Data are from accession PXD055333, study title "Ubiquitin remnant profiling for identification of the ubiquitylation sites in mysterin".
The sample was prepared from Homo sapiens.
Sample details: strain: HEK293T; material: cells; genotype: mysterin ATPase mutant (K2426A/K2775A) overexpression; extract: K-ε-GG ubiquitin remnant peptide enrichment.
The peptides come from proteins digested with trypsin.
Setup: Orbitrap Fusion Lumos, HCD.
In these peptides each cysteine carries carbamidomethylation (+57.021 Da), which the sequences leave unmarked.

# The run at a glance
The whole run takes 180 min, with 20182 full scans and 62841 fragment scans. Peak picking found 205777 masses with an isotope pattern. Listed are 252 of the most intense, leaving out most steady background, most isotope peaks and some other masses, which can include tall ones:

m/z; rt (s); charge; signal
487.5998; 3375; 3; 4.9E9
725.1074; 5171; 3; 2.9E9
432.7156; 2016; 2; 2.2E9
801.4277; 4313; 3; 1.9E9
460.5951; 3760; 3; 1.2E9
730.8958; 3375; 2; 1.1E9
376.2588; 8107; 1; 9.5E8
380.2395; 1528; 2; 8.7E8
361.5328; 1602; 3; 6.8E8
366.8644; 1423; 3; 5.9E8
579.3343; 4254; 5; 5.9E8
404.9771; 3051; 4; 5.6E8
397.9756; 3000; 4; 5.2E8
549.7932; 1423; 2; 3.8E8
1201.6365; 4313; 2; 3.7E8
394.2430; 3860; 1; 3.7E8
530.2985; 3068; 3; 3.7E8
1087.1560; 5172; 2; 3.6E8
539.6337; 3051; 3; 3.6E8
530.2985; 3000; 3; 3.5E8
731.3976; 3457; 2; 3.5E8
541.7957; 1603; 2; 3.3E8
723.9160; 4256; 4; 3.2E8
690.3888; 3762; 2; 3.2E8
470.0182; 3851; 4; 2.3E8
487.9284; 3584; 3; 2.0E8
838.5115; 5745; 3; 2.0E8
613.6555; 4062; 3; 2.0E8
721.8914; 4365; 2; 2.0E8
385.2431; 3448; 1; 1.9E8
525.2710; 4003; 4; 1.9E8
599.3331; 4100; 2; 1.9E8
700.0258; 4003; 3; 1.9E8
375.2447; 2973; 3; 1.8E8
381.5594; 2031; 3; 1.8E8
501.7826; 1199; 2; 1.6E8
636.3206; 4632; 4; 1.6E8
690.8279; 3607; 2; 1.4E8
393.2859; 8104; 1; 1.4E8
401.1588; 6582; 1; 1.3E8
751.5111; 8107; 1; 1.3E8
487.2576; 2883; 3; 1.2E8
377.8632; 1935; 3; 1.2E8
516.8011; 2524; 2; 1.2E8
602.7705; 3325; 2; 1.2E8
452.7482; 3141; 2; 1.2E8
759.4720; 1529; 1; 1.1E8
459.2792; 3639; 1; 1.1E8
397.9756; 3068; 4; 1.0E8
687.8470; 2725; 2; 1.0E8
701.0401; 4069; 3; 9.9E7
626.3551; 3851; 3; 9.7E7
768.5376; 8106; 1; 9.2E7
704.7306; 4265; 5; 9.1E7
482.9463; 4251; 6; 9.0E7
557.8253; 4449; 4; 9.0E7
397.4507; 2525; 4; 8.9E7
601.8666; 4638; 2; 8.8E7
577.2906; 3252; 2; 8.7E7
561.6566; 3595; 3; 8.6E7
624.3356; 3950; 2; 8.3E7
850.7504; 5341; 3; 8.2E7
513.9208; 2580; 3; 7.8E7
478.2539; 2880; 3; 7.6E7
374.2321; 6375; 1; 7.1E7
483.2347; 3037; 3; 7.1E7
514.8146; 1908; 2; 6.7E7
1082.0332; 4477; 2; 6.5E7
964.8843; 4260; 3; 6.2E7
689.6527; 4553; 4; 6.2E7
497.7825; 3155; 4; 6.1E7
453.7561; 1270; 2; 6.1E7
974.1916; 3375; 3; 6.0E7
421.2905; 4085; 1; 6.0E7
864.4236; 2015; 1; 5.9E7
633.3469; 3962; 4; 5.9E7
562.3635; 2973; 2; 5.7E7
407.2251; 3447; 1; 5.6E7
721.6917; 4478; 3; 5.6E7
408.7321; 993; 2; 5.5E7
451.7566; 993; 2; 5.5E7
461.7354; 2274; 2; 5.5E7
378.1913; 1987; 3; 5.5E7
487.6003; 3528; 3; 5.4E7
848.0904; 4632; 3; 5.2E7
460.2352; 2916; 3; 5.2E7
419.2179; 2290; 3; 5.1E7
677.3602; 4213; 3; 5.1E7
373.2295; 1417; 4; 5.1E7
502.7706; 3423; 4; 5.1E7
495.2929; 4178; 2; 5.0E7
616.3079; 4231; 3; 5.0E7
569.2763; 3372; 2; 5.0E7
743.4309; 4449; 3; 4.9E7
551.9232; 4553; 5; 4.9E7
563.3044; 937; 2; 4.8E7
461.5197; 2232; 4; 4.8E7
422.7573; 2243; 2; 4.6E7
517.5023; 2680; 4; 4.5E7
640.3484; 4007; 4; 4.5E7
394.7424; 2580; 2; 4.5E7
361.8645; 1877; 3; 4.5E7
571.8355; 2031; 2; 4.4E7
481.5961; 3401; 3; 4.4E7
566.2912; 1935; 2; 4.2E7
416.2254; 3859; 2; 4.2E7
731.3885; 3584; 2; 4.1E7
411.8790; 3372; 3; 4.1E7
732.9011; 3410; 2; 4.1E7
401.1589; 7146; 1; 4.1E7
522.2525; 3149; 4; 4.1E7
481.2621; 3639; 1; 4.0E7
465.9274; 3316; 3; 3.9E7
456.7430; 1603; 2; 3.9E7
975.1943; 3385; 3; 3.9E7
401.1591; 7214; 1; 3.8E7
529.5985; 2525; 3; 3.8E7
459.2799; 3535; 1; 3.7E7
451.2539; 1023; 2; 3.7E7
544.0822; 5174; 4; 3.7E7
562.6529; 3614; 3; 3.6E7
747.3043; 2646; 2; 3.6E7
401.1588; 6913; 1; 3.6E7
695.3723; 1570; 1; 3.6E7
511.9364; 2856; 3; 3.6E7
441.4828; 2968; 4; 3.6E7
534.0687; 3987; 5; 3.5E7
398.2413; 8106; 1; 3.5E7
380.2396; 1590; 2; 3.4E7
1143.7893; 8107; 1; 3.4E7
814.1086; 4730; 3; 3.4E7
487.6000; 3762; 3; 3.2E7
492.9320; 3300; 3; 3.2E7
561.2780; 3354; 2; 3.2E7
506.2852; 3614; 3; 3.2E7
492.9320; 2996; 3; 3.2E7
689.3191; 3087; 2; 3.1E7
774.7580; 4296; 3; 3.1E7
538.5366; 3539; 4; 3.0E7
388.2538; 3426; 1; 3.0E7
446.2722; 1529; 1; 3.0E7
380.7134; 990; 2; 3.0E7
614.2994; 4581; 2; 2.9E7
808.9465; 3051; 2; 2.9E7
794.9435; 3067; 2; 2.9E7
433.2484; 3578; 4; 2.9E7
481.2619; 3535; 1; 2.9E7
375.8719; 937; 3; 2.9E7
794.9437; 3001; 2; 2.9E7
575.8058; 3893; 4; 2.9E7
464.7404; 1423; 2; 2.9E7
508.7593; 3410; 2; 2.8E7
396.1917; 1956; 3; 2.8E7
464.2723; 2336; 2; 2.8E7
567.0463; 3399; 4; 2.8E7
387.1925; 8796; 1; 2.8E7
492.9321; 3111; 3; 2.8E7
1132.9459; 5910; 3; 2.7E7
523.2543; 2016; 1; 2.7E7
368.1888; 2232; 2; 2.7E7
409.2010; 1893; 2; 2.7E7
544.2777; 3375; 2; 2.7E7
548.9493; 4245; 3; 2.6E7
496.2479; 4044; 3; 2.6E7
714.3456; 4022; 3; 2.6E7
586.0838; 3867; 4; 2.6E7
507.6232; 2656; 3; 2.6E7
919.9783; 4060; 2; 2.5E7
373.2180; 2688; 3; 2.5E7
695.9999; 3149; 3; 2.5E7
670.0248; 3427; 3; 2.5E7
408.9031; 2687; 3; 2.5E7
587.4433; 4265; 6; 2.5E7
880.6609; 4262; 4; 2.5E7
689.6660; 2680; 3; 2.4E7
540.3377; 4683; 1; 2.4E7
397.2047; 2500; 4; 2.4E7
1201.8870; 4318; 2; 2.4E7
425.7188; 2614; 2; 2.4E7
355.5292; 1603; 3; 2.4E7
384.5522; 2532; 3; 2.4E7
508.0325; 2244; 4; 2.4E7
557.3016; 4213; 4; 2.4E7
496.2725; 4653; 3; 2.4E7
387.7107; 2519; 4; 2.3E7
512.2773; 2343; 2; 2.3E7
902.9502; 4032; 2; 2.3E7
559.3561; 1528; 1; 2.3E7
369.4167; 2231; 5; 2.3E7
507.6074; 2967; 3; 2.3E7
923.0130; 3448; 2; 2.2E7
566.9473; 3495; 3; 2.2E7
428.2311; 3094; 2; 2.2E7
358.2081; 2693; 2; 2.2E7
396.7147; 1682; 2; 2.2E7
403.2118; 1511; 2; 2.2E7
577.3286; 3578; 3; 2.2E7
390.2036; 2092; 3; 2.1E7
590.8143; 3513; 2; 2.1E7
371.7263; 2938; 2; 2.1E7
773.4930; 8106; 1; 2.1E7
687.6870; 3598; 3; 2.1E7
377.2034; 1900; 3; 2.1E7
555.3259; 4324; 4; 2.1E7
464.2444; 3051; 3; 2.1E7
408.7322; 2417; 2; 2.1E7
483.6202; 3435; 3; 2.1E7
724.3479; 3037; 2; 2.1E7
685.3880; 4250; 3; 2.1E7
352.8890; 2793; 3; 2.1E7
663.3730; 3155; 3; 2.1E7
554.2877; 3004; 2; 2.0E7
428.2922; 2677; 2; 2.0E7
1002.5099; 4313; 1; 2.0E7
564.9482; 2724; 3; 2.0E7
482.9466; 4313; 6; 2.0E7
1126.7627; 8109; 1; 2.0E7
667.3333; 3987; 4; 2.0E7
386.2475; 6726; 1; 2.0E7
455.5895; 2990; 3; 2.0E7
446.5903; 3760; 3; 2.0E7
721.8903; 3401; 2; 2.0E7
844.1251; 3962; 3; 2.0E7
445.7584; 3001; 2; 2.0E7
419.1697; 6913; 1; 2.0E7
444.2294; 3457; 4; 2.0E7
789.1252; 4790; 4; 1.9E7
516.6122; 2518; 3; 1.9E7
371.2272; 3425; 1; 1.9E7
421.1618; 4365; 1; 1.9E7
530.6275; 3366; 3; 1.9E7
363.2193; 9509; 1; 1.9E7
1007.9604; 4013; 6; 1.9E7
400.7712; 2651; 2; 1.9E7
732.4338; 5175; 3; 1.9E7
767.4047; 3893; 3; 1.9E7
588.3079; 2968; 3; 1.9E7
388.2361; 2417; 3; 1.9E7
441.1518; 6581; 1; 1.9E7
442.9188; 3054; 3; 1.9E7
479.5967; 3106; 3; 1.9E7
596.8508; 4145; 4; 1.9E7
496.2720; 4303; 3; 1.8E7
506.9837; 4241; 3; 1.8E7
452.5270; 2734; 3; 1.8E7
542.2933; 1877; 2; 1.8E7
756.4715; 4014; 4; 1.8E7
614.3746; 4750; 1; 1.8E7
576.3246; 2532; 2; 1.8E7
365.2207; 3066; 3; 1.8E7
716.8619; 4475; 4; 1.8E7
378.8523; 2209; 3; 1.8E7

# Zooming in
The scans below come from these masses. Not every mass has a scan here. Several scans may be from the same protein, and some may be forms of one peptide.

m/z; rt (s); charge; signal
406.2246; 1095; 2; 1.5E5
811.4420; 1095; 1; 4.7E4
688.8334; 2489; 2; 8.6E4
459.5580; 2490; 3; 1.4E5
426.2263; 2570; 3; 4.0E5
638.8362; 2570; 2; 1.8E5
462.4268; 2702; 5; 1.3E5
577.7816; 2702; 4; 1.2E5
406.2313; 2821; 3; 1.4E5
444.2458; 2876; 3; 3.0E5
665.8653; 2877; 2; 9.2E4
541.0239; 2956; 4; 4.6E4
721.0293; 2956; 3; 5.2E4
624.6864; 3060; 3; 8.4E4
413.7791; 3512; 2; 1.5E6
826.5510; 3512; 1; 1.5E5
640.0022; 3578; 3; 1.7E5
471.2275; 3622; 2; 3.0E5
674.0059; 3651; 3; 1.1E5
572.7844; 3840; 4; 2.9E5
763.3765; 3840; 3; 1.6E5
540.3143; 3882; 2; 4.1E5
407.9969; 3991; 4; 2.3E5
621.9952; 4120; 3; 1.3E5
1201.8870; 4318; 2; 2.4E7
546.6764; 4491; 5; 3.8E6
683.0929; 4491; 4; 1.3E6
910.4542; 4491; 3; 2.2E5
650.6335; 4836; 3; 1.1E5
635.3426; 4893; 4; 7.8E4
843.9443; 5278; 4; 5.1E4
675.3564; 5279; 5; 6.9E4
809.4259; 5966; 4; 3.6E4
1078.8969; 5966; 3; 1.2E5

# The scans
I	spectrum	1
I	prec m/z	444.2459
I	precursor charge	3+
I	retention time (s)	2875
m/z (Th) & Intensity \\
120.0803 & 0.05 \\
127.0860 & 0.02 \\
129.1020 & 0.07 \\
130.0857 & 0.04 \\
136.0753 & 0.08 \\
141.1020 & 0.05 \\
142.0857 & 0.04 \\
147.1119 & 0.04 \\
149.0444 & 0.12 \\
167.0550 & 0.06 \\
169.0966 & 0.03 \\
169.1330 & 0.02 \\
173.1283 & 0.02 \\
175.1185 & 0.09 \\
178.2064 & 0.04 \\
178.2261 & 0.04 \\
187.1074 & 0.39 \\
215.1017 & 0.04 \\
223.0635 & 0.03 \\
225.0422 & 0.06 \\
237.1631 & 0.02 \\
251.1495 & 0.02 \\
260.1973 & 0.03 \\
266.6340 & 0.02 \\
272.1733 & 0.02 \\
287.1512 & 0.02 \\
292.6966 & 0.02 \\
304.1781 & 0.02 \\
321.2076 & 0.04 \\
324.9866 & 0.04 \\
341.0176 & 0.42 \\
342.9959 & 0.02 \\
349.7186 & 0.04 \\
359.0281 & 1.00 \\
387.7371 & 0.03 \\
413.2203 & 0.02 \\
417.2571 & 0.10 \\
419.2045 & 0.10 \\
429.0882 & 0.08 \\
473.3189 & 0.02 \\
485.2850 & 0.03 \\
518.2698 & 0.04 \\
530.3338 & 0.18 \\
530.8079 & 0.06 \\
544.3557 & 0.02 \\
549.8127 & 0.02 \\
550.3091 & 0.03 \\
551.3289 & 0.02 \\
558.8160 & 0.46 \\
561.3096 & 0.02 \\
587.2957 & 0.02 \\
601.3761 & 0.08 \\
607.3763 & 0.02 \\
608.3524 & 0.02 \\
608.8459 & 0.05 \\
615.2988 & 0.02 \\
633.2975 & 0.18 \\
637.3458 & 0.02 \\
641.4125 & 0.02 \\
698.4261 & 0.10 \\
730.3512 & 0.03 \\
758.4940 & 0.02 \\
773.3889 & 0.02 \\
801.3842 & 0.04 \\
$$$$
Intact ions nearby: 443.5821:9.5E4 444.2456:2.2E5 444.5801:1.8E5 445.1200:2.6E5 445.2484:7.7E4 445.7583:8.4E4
Annotation: 175.1185 y1 +R, 417.2571 y2 +K[+114.0429], 530.3338 y3 +L, 601.3761 y4 +A, 698.4261 y5 +P, 349.7186 y5++, 485.2850 y7++ +RD, 558.8160 y8++ +F, 608.3524 y9++ +V, 215.1017 b2 +DV, 518.2698 b4 +FR, 633.2975 b5 +D, 730.3512 b6 +P, 801.3842 b7 +A, 549.8127 y8-H2O++, 550.3091 y8-NH3++, 187.1074 a2, 773.3889 a7, 419.2045 internal FRD, 120.0803 F immonium
Peptide: DVFRDPALK[+114.0429]R
ID confidence: 99%

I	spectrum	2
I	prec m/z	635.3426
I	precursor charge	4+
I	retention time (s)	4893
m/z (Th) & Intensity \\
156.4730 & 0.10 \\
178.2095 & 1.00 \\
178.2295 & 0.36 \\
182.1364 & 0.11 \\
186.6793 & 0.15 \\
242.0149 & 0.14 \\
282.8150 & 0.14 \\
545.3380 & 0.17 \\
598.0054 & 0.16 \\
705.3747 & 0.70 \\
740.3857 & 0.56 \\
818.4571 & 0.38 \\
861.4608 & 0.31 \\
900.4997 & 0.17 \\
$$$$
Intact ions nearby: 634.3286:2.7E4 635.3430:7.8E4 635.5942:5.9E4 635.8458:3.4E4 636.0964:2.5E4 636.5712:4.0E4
Annotation: 545.3380 y5, 705.3747 y6 +C, 818.4571 y7 +I, 740.3857 b12++
Peptide: K[+114.0429]GIFPEPERDPVIQICSLGLR
ID confidence: 60%

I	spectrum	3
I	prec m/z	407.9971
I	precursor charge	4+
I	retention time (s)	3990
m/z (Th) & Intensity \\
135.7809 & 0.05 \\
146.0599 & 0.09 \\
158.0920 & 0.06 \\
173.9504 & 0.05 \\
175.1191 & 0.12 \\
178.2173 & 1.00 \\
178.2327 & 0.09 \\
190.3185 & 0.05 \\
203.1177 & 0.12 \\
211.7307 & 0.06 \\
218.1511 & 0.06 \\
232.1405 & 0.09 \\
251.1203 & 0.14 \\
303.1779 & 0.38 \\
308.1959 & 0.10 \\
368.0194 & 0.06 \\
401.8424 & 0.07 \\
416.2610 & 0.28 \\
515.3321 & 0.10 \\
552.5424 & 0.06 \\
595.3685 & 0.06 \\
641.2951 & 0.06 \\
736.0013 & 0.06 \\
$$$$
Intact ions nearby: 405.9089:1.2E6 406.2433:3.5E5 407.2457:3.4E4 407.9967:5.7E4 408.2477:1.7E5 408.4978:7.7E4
Annotation: 175.1191 y1 +R, 232.1405 y2 +G, 303.1779 y3 +A, 416.2610 y4 +L, 515.3321 y5 +V, 158.0920 y1-NH3, 251.1203 a2
Peptide: FMKPGK[+114.0429]VVLVLAGR
ID confidence: 50%
Could also be: FMK[+114.0429]PGKVVLVLAGR (confidence 40%)
Localization is not certain.

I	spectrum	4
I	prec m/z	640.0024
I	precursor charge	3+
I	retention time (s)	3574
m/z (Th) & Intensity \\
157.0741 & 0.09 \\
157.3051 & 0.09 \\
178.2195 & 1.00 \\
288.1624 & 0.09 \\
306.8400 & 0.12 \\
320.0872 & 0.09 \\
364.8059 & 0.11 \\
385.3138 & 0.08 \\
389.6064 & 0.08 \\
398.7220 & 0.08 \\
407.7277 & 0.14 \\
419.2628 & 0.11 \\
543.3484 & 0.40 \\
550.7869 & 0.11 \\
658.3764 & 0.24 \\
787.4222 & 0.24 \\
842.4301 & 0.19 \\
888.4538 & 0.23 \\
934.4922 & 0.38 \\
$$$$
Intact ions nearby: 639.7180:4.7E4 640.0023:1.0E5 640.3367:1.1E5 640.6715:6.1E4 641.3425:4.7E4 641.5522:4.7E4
Annotation: 543.3484 y5, 658.3764 y6 +D, 787.4222 y7 +E, 934.4922 y8 +F, 888.4538 y16++
Peptide: AAPAGK[+114.0429]TSSVFEDPVISK
ID confidence: 90%

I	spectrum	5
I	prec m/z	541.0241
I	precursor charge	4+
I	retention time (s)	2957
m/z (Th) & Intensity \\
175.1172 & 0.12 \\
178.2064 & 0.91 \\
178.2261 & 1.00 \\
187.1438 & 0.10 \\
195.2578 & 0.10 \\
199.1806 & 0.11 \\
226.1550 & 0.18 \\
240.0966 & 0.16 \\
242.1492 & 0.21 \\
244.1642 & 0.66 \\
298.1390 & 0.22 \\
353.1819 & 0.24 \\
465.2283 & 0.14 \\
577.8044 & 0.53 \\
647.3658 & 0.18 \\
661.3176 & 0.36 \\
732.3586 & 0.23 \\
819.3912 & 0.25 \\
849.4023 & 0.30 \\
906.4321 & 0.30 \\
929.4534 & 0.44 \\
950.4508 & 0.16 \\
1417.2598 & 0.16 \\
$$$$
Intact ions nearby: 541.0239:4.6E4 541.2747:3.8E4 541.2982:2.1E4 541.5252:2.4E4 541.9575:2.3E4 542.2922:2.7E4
Annotation: 175.1172 y1 +R, 661.3176 y4 +DEK[+114.0429], 732.3586 y5 +A, 819.3912 y6 +S, 906.4321 y7 +S, 242.1492 b2 +LQ, 353.1819 b3-NH3
Peptide: LQQLKDETGELSSADEK[+114.0429]R
ID confidence: 90%

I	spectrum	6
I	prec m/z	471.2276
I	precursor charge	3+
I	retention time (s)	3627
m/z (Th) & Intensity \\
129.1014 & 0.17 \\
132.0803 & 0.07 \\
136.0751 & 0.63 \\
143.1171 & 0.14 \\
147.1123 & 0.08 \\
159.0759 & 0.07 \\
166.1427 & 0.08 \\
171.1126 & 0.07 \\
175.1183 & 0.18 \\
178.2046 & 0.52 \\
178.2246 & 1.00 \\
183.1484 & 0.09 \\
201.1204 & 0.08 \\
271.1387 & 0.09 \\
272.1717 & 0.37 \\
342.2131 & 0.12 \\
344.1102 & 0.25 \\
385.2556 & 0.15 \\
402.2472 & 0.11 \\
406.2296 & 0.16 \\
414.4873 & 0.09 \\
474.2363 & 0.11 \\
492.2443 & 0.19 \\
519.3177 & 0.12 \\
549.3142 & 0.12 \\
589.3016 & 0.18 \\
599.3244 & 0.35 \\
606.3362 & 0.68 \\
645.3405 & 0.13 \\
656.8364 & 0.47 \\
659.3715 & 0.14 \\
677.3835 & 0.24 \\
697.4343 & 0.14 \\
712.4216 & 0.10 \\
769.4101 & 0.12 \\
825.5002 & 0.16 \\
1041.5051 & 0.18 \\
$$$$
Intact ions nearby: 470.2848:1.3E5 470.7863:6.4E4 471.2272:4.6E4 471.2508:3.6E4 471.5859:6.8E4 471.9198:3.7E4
Annotation: nothing assigned
Peptide: not identified

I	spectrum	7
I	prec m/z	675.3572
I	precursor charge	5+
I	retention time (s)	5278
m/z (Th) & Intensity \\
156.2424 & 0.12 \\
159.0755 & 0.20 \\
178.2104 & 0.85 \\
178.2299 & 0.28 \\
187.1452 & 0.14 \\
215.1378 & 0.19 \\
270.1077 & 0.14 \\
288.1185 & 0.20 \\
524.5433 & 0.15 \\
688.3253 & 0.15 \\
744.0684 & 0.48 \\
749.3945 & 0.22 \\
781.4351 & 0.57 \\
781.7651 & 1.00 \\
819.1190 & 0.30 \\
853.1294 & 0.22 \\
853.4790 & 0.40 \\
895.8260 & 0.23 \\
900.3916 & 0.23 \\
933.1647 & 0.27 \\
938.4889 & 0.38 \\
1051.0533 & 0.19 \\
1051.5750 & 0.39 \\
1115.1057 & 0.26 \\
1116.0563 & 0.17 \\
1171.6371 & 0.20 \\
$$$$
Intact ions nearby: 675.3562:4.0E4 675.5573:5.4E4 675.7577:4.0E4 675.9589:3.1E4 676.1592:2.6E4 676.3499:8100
Annotation: 938.4889 y8, 1051.5750 y9 +L, 1115.1057 y19++, 1171.6371 y20++ +L, 781.4351 y20+++, 819.1190 y21+++ +I, 895.8260 y23+++ +ET, 159.0755 b2 +TG, 288.1185 b3 +E, 688.3253 b7, 270.1077 b3-H2O, 900.3916 b9-H2O, 187.1452 internal TI-CO, 215.1378 internal TI, 781.7651 y20+++ M+1
Peptide: TGETGIEETILEGHLGVTK[+114.0429]ELLAFQTSEKK
ID confidence: 90%

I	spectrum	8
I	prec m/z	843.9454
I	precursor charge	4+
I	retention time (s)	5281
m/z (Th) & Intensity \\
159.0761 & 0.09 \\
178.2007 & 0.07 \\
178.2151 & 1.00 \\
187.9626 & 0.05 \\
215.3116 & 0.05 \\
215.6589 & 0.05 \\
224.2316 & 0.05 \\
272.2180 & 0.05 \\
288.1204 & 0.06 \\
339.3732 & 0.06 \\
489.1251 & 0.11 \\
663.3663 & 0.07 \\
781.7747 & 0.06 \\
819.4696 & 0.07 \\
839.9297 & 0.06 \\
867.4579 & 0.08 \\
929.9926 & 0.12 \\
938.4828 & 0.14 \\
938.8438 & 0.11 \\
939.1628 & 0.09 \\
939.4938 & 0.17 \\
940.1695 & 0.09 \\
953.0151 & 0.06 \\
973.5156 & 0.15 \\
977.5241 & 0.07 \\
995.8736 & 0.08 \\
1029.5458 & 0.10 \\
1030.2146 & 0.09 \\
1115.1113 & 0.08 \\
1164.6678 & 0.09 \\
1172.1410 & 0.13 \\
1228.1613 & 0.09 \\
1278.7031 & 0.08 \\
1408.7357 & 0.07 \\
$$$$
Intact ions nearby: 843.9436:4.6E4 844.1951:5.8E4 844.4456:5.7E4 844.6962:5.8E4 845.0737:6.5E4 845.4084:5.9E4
Same neutral mass as scan 7, at another charge and at about the same time. Shared peaks include that scan's b2, b3, y8 and y19++.
Annotation: 867.4579 y7, 938.4828 y8 +A, 1164.6678 y10 +LL, 1115.1113 y19++, 1228.1613 y21++ +IL, 1278.7031 y22++ +T, 938.8438 y24+++ +EE, 159.0761 b2 +TG, 288.1204 b3 +E
Peptide: TGETGIEETILEGHLGVTK[+114.0429]ELLAFQTSEKK
ID confidence: 90%

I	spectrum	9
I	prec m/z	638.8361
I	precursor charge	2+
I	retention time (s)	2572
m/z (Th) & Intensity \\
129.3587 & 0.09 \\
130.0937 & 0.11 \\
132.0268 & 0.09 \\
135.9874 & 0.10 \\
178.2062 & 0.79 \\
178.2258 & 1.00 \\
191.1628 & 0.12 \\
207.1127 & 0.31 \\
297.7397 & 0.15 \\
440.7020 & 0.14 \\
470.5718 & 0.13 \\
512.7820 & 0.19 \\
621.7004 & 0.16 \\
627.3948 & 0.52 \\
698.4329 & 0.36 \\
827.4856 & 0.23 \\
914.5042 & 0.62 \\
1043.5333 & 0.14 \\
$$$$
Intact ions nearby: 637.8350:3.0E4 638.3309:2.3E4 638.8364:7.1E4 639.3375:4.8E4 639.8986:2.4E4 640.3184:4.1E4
Annotation: 627.3948 y4, 698.4329 y5 +A, 827.4856 y6 +E, 914.5042 y7 +S, 512.7820 y8-H2O++, 207.1127 a2
Peptide: SFQSEAPLK[+114.0429]R
ID confidence: 90%

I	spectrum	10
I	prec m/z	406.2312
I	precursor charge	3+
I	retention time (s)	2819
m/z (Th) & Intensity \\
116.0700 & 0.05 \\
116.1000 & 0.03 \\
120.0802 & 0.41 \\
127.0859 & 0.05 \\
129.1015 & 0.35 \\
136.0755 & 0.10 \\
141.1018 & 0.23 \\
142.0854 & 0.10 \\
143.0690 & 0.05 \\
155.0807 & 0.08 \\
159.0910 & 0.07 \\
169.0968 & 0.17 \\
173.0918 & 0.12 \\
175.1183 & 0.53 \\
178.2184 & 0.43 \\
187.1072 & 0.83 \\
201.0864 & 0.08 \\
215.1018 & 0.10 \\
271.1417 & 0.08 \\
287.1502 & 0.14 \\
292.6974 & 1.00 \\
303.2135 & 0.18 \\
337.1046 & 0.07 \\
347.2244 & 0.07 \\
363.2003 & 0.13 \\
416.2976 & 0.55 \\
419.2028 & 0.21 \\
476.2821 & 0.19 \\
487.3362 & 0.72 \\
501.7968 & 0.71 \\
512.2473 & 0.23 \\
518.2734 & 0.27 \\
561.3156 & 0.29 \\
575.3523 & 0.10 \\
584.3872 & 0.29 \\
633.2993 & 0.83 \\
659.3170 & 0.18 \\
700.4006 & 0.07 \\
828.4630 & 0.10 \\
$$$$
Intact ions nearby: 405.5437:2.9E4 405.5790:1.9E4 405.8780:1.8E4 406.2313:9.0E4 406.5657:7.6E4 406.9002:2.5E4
Compared with scan 1, this peptide measures about 114.04 Da lighter. Shared peaks include that scan's b2, b4, b5 and y1. Moved by the same mass, divided by the ion's charge: that scan's y2 to 303.2135, y3 to 416.2976, y4 to 487.3362, y5 to 584.3872, y5++ to 292.6974.
Annotation: 175.1183 y1 +R, 303.2135 y2 +K, 416.2976 y3 +L, 487.3362 y4 +A, 584.3872 y5 +P, 292.6974 y5++, 501.7968 y8++ +FRD, 215.1018 b2 +DV, 518.2734 b4 +FR, 633.2993 b5 +D, 187.1072 a2, 141.1018 internal PA-CO, 169.0968 internal PA, 419.2028 internal FRD, 120.0802 F immonium
Peptide: DVFRDPALKR
ID confidence: 99%

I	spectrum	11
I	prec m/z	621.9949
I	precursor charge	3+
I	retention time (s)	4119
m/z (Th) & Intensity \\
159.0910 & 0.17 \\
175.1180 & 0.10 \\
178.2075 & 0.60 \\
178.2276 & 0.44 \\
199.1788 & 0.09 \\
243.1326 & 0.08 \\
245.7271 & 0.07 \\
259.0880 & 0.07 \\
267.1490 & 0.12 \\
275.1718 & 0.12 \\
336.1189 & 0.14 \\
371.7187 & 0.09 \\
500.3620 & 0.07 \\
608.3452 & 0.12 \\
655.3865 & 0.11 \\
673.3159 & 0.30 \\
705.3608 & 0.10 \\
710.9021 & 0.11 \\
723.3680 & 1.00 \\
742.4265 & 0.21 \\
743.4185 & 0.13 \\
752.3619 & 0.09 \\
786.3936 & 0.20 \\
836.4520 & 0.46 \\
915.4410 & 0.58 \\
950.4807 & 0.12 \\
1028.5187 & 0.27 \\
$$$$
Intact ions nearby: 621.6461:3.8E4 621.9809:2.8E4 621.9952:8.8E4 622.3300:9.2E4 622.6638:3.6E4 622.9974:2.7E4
Annotation: nothing assigned
Peptide: not identified

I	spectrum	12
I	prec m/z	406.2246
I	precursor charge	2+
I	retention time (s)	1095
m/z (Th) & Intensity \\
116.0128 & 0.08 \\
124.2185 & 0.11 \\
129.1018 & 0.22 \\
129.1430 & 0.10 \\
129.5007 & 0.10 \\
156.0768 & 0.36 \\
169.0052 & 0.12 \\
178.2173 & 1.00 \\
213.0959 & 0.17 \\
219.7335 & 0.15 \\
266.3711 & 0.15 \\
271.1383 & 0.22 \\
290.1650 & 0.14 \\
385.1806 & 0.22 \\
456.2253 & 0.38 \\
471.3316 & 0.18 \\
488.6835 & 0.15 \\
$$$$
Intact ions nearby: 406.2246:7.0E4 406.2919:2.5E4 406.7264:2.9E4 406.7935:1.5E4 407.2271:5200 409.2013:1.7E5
Annotation: 156.0768 y1 +H, 213.0959 y2 +G, 385.1806 y4 +TA, 456.2253 y5 +A
Peptide: LK[+114.0429]ATAGH
ID confidence: 99%

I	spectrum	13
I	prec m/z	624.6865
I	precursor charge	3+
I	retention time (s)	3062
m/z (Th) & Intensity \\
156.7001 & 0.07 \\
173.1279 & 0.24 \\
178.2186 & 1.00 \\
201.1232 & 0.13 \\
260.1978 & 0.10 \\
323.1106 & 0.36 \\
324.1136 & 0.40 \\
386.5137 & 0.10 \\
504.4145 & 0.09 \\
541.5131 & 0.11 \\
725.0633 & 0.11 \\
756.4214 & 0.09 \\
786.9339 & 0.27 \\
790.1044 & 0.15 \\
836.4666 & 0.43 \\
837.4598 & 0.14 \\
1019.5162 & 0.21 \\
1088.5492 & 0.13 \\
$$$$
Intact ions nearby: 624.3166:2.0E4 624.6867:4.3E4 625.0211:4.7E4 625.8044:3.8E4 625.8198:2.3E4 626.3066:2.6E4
Annotation: 786.9339 y12++, 836.4666 y13++ +V, 201.1232 b2 +TV, 756.4214 b7, 173.1279 a2
Peptide: TVVNKDVFRDPALK[+114.0429]R
ID confidence: 45%
Could also be: TVVNK[+114.0429]DVFRDPALKR (confidence 10%)
Localization is not certain.

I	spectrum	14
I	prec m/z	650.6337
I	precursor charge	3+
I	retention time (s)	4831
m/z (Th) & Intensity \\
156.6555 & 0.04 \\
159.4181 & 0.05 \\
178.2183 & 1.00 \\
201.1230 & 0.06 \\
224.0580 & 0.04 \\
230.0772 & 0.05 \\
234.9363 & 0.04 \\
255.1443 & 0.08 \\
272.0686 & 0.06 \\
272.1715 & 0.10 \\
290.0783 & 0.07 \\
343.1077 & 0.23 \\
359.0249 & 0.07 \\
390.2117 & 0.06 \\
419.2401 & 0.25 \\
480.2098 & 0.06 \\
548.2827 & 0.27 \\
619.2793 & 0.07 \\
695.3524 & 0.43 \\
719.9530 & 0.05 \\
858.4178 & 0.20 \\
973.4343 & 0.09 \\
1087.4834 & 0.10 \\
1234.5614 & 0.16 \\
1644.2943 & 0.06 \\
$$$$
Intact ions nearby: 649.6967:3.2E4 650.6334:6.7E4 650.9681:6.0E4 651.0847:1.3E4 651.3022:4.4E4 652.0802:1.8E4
Annotation: 272.1715 y2 +PR, 419.2401 y3 +F, 548.2827 y4 +E, 695.3524 y5 +F, 858.4178 y6 +Y, 973.4343 y7 +D, 1087.4834 y8 +N, 1234.5614 y9 +F, 290.0783 b2 +EC, 255.1443 y2-NH3, 272.0686 b2-H2O, 343.1077 b3-H2O, 230.0772 internal ND, 390.2117 internal K[+114.0429]F, 619.2793 internal K[+114.0429]FND
Peptide: ECAIK[+114.0429]FNDYFEFPR
ID confidence: 99%

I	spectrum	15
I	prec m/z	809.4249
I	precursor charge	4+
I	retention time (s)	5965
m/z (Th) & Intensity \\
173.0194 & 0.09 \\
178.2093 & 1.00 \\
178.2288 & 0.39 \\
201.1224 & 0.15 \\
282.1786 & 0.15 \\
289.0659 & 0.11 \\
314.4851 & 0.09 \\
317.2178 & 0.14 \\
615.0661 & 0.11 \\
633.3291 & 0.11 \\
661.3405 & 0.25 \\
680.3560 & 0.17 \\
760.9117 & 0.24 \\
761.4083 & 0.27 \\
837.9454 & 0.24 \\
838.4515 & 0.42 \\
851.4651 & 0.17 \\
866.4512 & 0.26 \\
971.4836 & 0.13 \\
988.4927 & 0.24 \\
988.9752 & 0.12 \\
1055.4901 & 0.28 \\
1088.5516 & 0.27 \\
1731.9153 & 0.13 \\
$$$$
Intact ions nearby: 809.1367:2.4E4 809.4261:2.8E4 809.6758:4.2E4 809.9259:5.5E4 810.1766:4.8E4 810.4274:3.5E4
Annotation: 317.2178 y3 +LGK, 680.3560 y6 +YAE, 971.4836 y8 +YQ, 760.9117 y12++, 837.9454 y14++ +PG, 1731.9153 y15 +G, 866.4512 y15++, 988.4927 y17++ +DE, 1088.5516 y19++ +SL, 201.1224 b2 +LS, 282.1786 b3-H2O, 661.3405 internal PATFML, 761.4083 y12++ M+1, 838.4515 y14++ M+1
Peptide: LSVPATFMLVSLDEGPGPPIK[+114.0429]YQYAELGK
ID confidence: 90%

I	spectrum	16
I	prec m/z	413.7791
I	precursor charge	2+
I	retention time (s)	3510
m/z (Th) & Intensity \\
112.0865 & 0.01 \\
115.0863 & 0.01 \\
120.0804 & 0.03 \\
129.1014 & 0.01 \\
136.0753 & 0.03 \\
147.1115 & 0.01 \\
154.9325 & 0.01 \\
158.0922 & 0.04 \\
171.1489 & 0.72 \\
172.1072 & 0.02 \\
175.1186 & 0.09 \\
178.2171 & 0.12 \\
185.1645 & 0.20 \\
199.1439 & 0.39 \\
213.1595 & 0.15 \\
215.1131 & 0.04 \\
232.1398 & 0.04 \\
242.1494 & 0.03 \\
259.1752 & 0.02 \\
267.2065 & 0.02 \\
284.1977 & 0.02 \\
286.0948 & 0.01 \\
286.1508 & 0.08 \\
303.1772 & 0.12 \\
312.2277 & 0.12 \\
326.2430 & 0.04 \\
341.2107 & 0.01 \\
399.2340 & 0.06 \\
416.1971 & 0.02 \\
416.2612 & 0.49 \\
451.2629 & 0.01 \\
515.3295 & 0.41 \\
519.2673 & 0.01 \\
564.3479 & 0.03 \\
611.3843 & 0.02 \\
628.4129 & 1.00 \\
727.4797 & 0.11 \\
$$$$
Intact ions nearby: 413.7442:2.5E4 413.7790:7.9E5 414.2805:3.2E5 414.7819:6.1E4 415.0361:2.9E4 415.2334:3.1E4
Annotation: 175.1186 y1 +R, 232.1398 y2 +G, 303.1772 y3 +A, 416.2612 y4 +L, 515.3295 y5 +V, 628.4129 y6 +L, 727.4797 y7 +V, 199.1439 b2 +VV, 312.2277 b3 +L, 158.0922 y1-NH3, 215.1131 y2-NH3, 286.1508 y3-NH3, 399.2340 y4-NH3, 611.3843 y6-NH3, 171.1489 a2, 185.1645 internal VL-CO, 213.1595 internal VL, 242.1494 internal LAG, 284.1977 internal VLA, 326.2430 internal LVL, 112.0865 R-NH3 immonium
Peptide: VVLVLAGR
ID confidence: 99%

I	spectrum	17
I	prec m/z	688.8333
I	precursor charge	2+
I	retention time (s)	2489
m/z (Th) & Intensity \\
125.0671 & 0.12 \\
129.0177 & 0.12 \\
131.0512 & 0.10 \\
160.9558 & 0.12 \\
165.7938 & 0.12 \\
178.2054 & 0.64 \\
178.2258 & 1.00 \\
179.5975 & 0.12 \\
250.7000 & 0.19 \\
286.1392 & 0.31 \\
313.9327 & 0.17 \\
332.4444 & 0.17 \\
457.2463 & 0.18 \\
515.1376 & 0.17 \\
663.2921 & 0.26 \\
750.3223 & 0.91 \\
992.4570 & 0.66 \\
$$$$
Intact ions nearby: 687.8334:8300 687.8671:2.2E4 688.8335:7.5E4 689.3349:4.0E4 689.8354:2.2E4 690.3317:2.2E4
Annotation: 663.2921 y5, 750.3223 y6 +S, 992.4570 y7 +K[+114.0429], 286.1392 b3 +GLD
Peptide: GLDVK[+114.0429]SEACQR
ID confidence: 90%

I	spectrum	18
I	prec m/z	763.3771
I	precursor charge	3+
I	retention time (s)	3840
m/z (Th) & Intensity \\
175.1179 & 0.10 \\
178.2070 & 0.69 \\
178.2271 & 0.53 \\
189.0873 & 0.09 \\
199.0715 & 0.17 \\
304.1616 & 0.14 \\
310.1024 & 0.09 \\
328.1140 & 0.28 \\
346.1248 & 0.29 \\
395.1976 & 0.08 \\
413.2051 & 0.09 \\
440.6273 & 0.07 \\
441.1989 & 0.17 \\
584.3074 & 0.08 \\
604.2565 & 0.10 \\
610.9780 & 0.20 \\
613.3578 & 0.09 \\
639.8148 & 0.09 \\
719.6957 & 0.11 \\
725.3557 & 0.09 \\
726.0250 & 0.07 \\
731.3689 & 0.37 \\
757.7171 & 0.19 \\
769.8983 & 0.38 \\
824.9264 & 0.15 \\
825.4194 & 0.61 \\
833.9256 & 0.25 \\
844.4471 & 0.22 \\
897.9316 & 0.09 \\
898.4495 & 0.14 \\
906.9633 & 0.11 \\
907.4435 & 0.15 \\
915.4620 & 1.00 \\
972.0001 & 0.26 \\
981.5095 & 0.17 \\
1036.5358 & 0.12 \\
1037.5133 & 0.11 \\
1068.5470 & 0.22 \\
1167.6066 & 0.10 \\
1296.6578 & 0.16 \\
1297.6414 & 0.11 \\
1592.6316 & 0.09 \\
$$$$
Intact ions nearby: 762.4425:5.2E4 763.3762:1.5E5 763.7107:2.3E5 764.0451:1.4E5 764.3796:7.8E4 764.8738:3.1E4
Annotation: 175.1179 y1 +R, 304.1616 y2 +E, 731.3689 y6, 844.4471 y7 +L, 981.5095 y8 +H, 1068.5470 y9 +S, 1167.6066 y10 +V, 584.3074 y10++, 1296.6578 y11 +E, 769.8983 y12++ +K[+114.0429], 833.9256 y13++ +Q, 915.4620 y14++ +Y, 972.0001 y15++ +L, 1036.5358 y16++ +E, 346.1248 b3 +ESE, 639.8148 y11-H2O++, 824.9264 y13-H2O++, 825.4194 y13-NH3++, 199.0715 b2-H2O, 328.1140 b3-H2O, 441.1989 b4-H2O, 604.2565 b5-H2O, 189.0873 a2
Peptide: ESELYQK[+114.0429]EVSHLNALEER
ID confidence: 99%

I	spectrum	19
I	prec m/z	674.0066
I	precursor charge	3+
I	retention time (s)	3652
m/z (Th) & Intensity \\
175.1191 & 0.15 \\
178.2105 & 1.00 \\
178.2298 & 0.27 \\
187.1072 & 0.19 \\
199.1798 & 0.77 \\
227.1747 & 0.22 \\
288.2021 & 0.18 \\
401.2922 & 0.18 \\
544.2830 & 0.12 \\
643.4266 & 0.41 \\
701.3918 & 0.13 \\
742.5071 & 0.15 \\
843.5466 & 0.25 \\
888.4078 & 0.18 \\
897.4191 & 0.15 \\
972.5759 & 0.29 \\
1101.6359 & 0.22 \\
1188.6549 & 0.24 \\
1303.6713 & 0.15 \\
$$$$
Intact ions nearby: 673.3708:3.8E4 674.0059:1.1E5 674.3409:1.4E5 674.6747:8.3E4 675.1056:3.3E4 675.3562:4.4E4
Annotation: 175.1191 y1 +R, 288.2021 y2 +L, 401.2922 y3 +L, 643.4266 y4 +K[+114.0429], 742.5071 y5 +V, 843.5466 y6 +T, 972.5759 y7 +E, 1101.6359 y8 +E, 1188.6549 y9 +S, 897.4191 y14++, 227.1747 b2 +II, 888.4078 y14-H2O++, 199.1798 a2
Peptide: IIEDCSNSEETVK[+114.0429]LLR
ID confidence: 99%

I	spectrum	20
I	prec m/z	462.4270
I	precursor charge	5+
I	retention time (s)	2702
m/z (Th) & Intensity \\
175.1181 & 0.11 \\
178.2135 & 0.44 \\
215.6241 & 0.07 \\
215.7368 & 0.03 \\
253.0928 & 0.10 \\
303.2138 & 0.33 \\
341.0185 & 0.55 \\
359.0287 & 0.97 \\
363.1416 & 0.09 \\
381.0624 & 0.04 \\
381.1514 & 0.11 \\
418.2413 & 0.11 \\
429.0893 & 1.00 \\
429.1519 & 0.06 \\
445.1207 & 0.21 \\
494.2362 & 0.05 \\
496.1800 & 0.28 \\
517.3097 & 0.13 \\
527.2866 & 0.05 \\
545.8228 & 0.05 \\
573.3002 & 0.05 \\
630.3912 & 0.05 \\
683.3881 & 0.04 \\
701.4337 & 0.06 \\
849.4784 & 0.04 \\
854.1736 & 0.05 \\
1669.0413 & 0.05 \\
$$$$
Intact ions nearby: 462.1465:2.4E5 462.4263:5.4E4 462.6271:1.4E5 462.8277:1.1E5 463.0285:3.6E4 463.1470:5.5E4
Annotation: 175.1181 y1 +R, 303.2138 y2 +K, 418.2413 y3 +D, 517.3097 y4 +V, 630.3912 y5 +I, 701.4337 y6 +A, 545.8228 y8++ +K[+114.0429]F, 253.0928 b2 +HD, 381.1514 b3 +Q, 496.1800 b4 +D, 363.1416 b3-H2O
Peptide: HDQDPGYMHHK[+114.0429]FAIVDKR
ID confidence: 99%

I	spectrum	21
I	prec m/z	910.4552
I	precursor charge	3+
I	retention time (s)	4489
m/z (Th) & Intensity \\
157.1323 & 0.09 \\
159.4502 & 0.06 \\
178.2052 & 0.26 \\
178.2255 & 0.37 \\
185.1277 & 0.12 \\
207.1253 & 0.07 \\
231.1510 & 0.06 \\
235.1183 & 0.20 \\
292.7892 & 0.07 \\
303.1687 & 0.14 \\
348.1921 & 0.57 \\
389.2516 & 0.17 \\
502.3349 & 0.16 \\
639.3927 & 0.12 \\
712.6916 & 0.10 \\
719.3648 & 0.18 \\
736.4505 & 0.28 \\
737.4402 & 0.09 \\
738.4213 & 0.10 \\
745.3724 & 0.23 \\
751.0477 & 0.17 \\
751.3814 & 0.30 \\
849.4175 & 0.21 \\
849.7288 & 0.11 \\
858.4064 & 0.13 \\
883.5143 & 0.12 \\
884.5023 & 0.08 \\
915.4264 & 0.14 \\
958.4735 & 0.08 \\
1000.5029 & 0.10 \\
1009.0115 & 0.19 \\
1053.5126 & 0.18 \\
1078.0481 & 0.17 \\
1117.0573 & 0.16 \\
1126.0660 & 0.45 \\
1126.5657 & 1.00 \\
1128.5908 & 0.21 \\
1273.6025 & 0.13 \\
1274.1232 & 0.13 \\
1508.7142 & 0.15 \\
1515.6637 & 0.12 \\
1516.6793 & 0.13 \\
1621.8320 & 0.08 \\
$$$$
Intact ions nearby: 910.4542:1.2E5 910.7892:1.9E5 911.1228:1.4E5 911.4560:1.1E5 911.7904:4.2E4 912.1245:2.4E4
Annotation: 389.2516 y2 +K[+114.0429]K, 502.3349 y3 +L, 639.3927 y4 +H, 736.4505 y5 +P, 883.5143 y6 +F, 1128.5908 y8 +NM, 1621.8320 y13, 958.4735 y15++ +FF, 1009.0115 y16++ +T, 1126.0660 y18++ +PH, 185.1277 b2 +LA, 348.1921 b3 +Y, 858.4064 b15++, 1000.5029 y16-NH3++, 1117.0573 y18-H2O++, 157.1323 a2, 207.1253 internal PH-CO, 235.1183 internal PH, 1126.5657 y18++ M+1
Peptide: LAYMPHTFFIGDHANMFPHLK[+114.0429]K
ID confidence: 95%

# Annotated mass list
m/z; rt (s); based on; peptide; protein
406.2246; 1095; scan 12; LK[+114.0429]ATAGH; EI24
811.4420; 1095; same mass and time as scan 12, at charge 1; LK[+114.0429]ATAGH; EI24
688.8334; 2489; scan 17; GLDVK[+114.0429]SEACQR; USP9X (or a close relative)
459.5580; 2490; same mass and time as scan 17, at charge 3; GLDVK[+114.0429]SEACQR; USP9X (or a close relative)
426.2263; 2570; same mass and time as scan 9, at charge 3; SFQSEAPLK[+114.0429]R; CCP110
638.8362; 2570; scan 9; SFQSEAPLK[+114.0429]R; CCP110
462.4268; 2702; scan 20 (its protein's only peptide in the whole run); HDQDPGYMHHK[+114.0429]FAIVDKR; PLD6 (rests on one peptide)
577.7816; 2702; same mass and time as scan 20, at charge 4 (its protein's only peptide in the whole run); HDQDPGYMHHK[+114.0429]FAIVDKR; PLD6 (rests on one peptide)
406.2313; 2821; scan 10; DVFRDPALKR; RPL27
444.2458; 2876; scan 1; DVFRDPALK[+114.0429]R; RPL27
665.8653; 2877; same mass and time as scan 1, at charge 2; DVFRDPALK[+114.0429]R; RPL27
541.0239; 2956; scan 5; LQQLKDETGELSSADEK[+114.0429]R; UPF1
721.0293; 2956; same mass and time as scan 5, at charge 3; LQQLKDETGELSSADEK[+114.0429]R; UPF1
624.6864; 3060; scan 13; TVVNKDVFRDPALK[+114.0429]R (only a guess); RPL27, if the peptide is right
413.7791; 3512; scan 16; VVLVLAGR; RPL27
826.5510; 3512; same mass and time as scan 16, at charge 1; VVLVLAGR; RPL27
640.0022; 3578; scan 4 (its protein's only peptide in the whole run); AAPAGK[+114.0429]TSSVFEDPVISK; MRPS7 (rests on one peptide)
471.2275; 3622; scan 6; unlabelled; -
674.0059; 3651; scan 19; IIEDCSNSEETVK[+114.0429]LLR; USP9X
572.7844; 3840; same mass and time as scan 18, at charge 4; ESELYQK[+114.0429]EVSHLNALEER; POLD1
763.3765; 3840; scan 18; ESELYQK[+114.0429]EVSHLNALEER; POLD1
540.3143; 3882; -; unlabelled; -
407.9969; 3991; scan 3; FMKPGK[+114.0429]VVLVLAGR (site uncertain); RPL27
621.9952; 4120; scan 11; unlabelled; -
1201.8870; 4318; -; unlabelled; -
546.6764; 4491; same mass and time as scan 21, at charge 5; LAYMPHTFFIGDHANMFPHLK[+114.0429]K; OGT
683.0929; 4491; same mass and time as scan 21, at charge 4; LAYMPHTFFIGDHANMFPHLK[+114.0429]K; OGT
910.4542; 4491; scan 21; LAYMPHTFFIGDHANMFPHLK[+114.0429]K; OGT
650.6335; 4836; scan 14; ECAIK[+114.0429]FNDYFEFPR; USP9X (or a close relative)
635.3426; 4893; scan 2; K[+114.0429]GIFPEPERDPVIQICSLGLR (uncertain); POLD1, if the peptide is right
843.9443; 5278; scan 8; TGETGIEETILEGHLGVTK[+114.0429]ELLAFQTSEKK; USP9X
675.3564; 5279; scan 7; TGETGIEETILEGHLGVTK[+114.0429]ELLAFQTSEKK; USP9X
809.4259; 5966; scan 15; LSVPATFMLVSLDEGPGPPIK[+114.0429]YQYAELGK; USP9X
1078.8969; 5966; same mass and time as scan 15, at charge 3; LSVPATFMLVSLDEGPGPPIK[+114.0429]YQYAELGK; USP9X

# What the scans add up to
- Scans 1, 3, 10 and 16: 3 peptides of Large ribosomal subunit protein eL27 (RPL27, P61353). These scans cover residues 4-17 and 99-108 of its 136 residues. Scan 13 may belong here too.
- Scans 7, 8, 14, 15, 17 and 19: 5 peptides of Ubiquitin carboxyl-terminal hydrolase 9X (USP9X, Q93008). These scans cover residues 108-118, 1417-1446, 1807-1820, 2199-2227 and 2289-2304 of its 2554 residues. 2 of the peptides could also come from a close relative.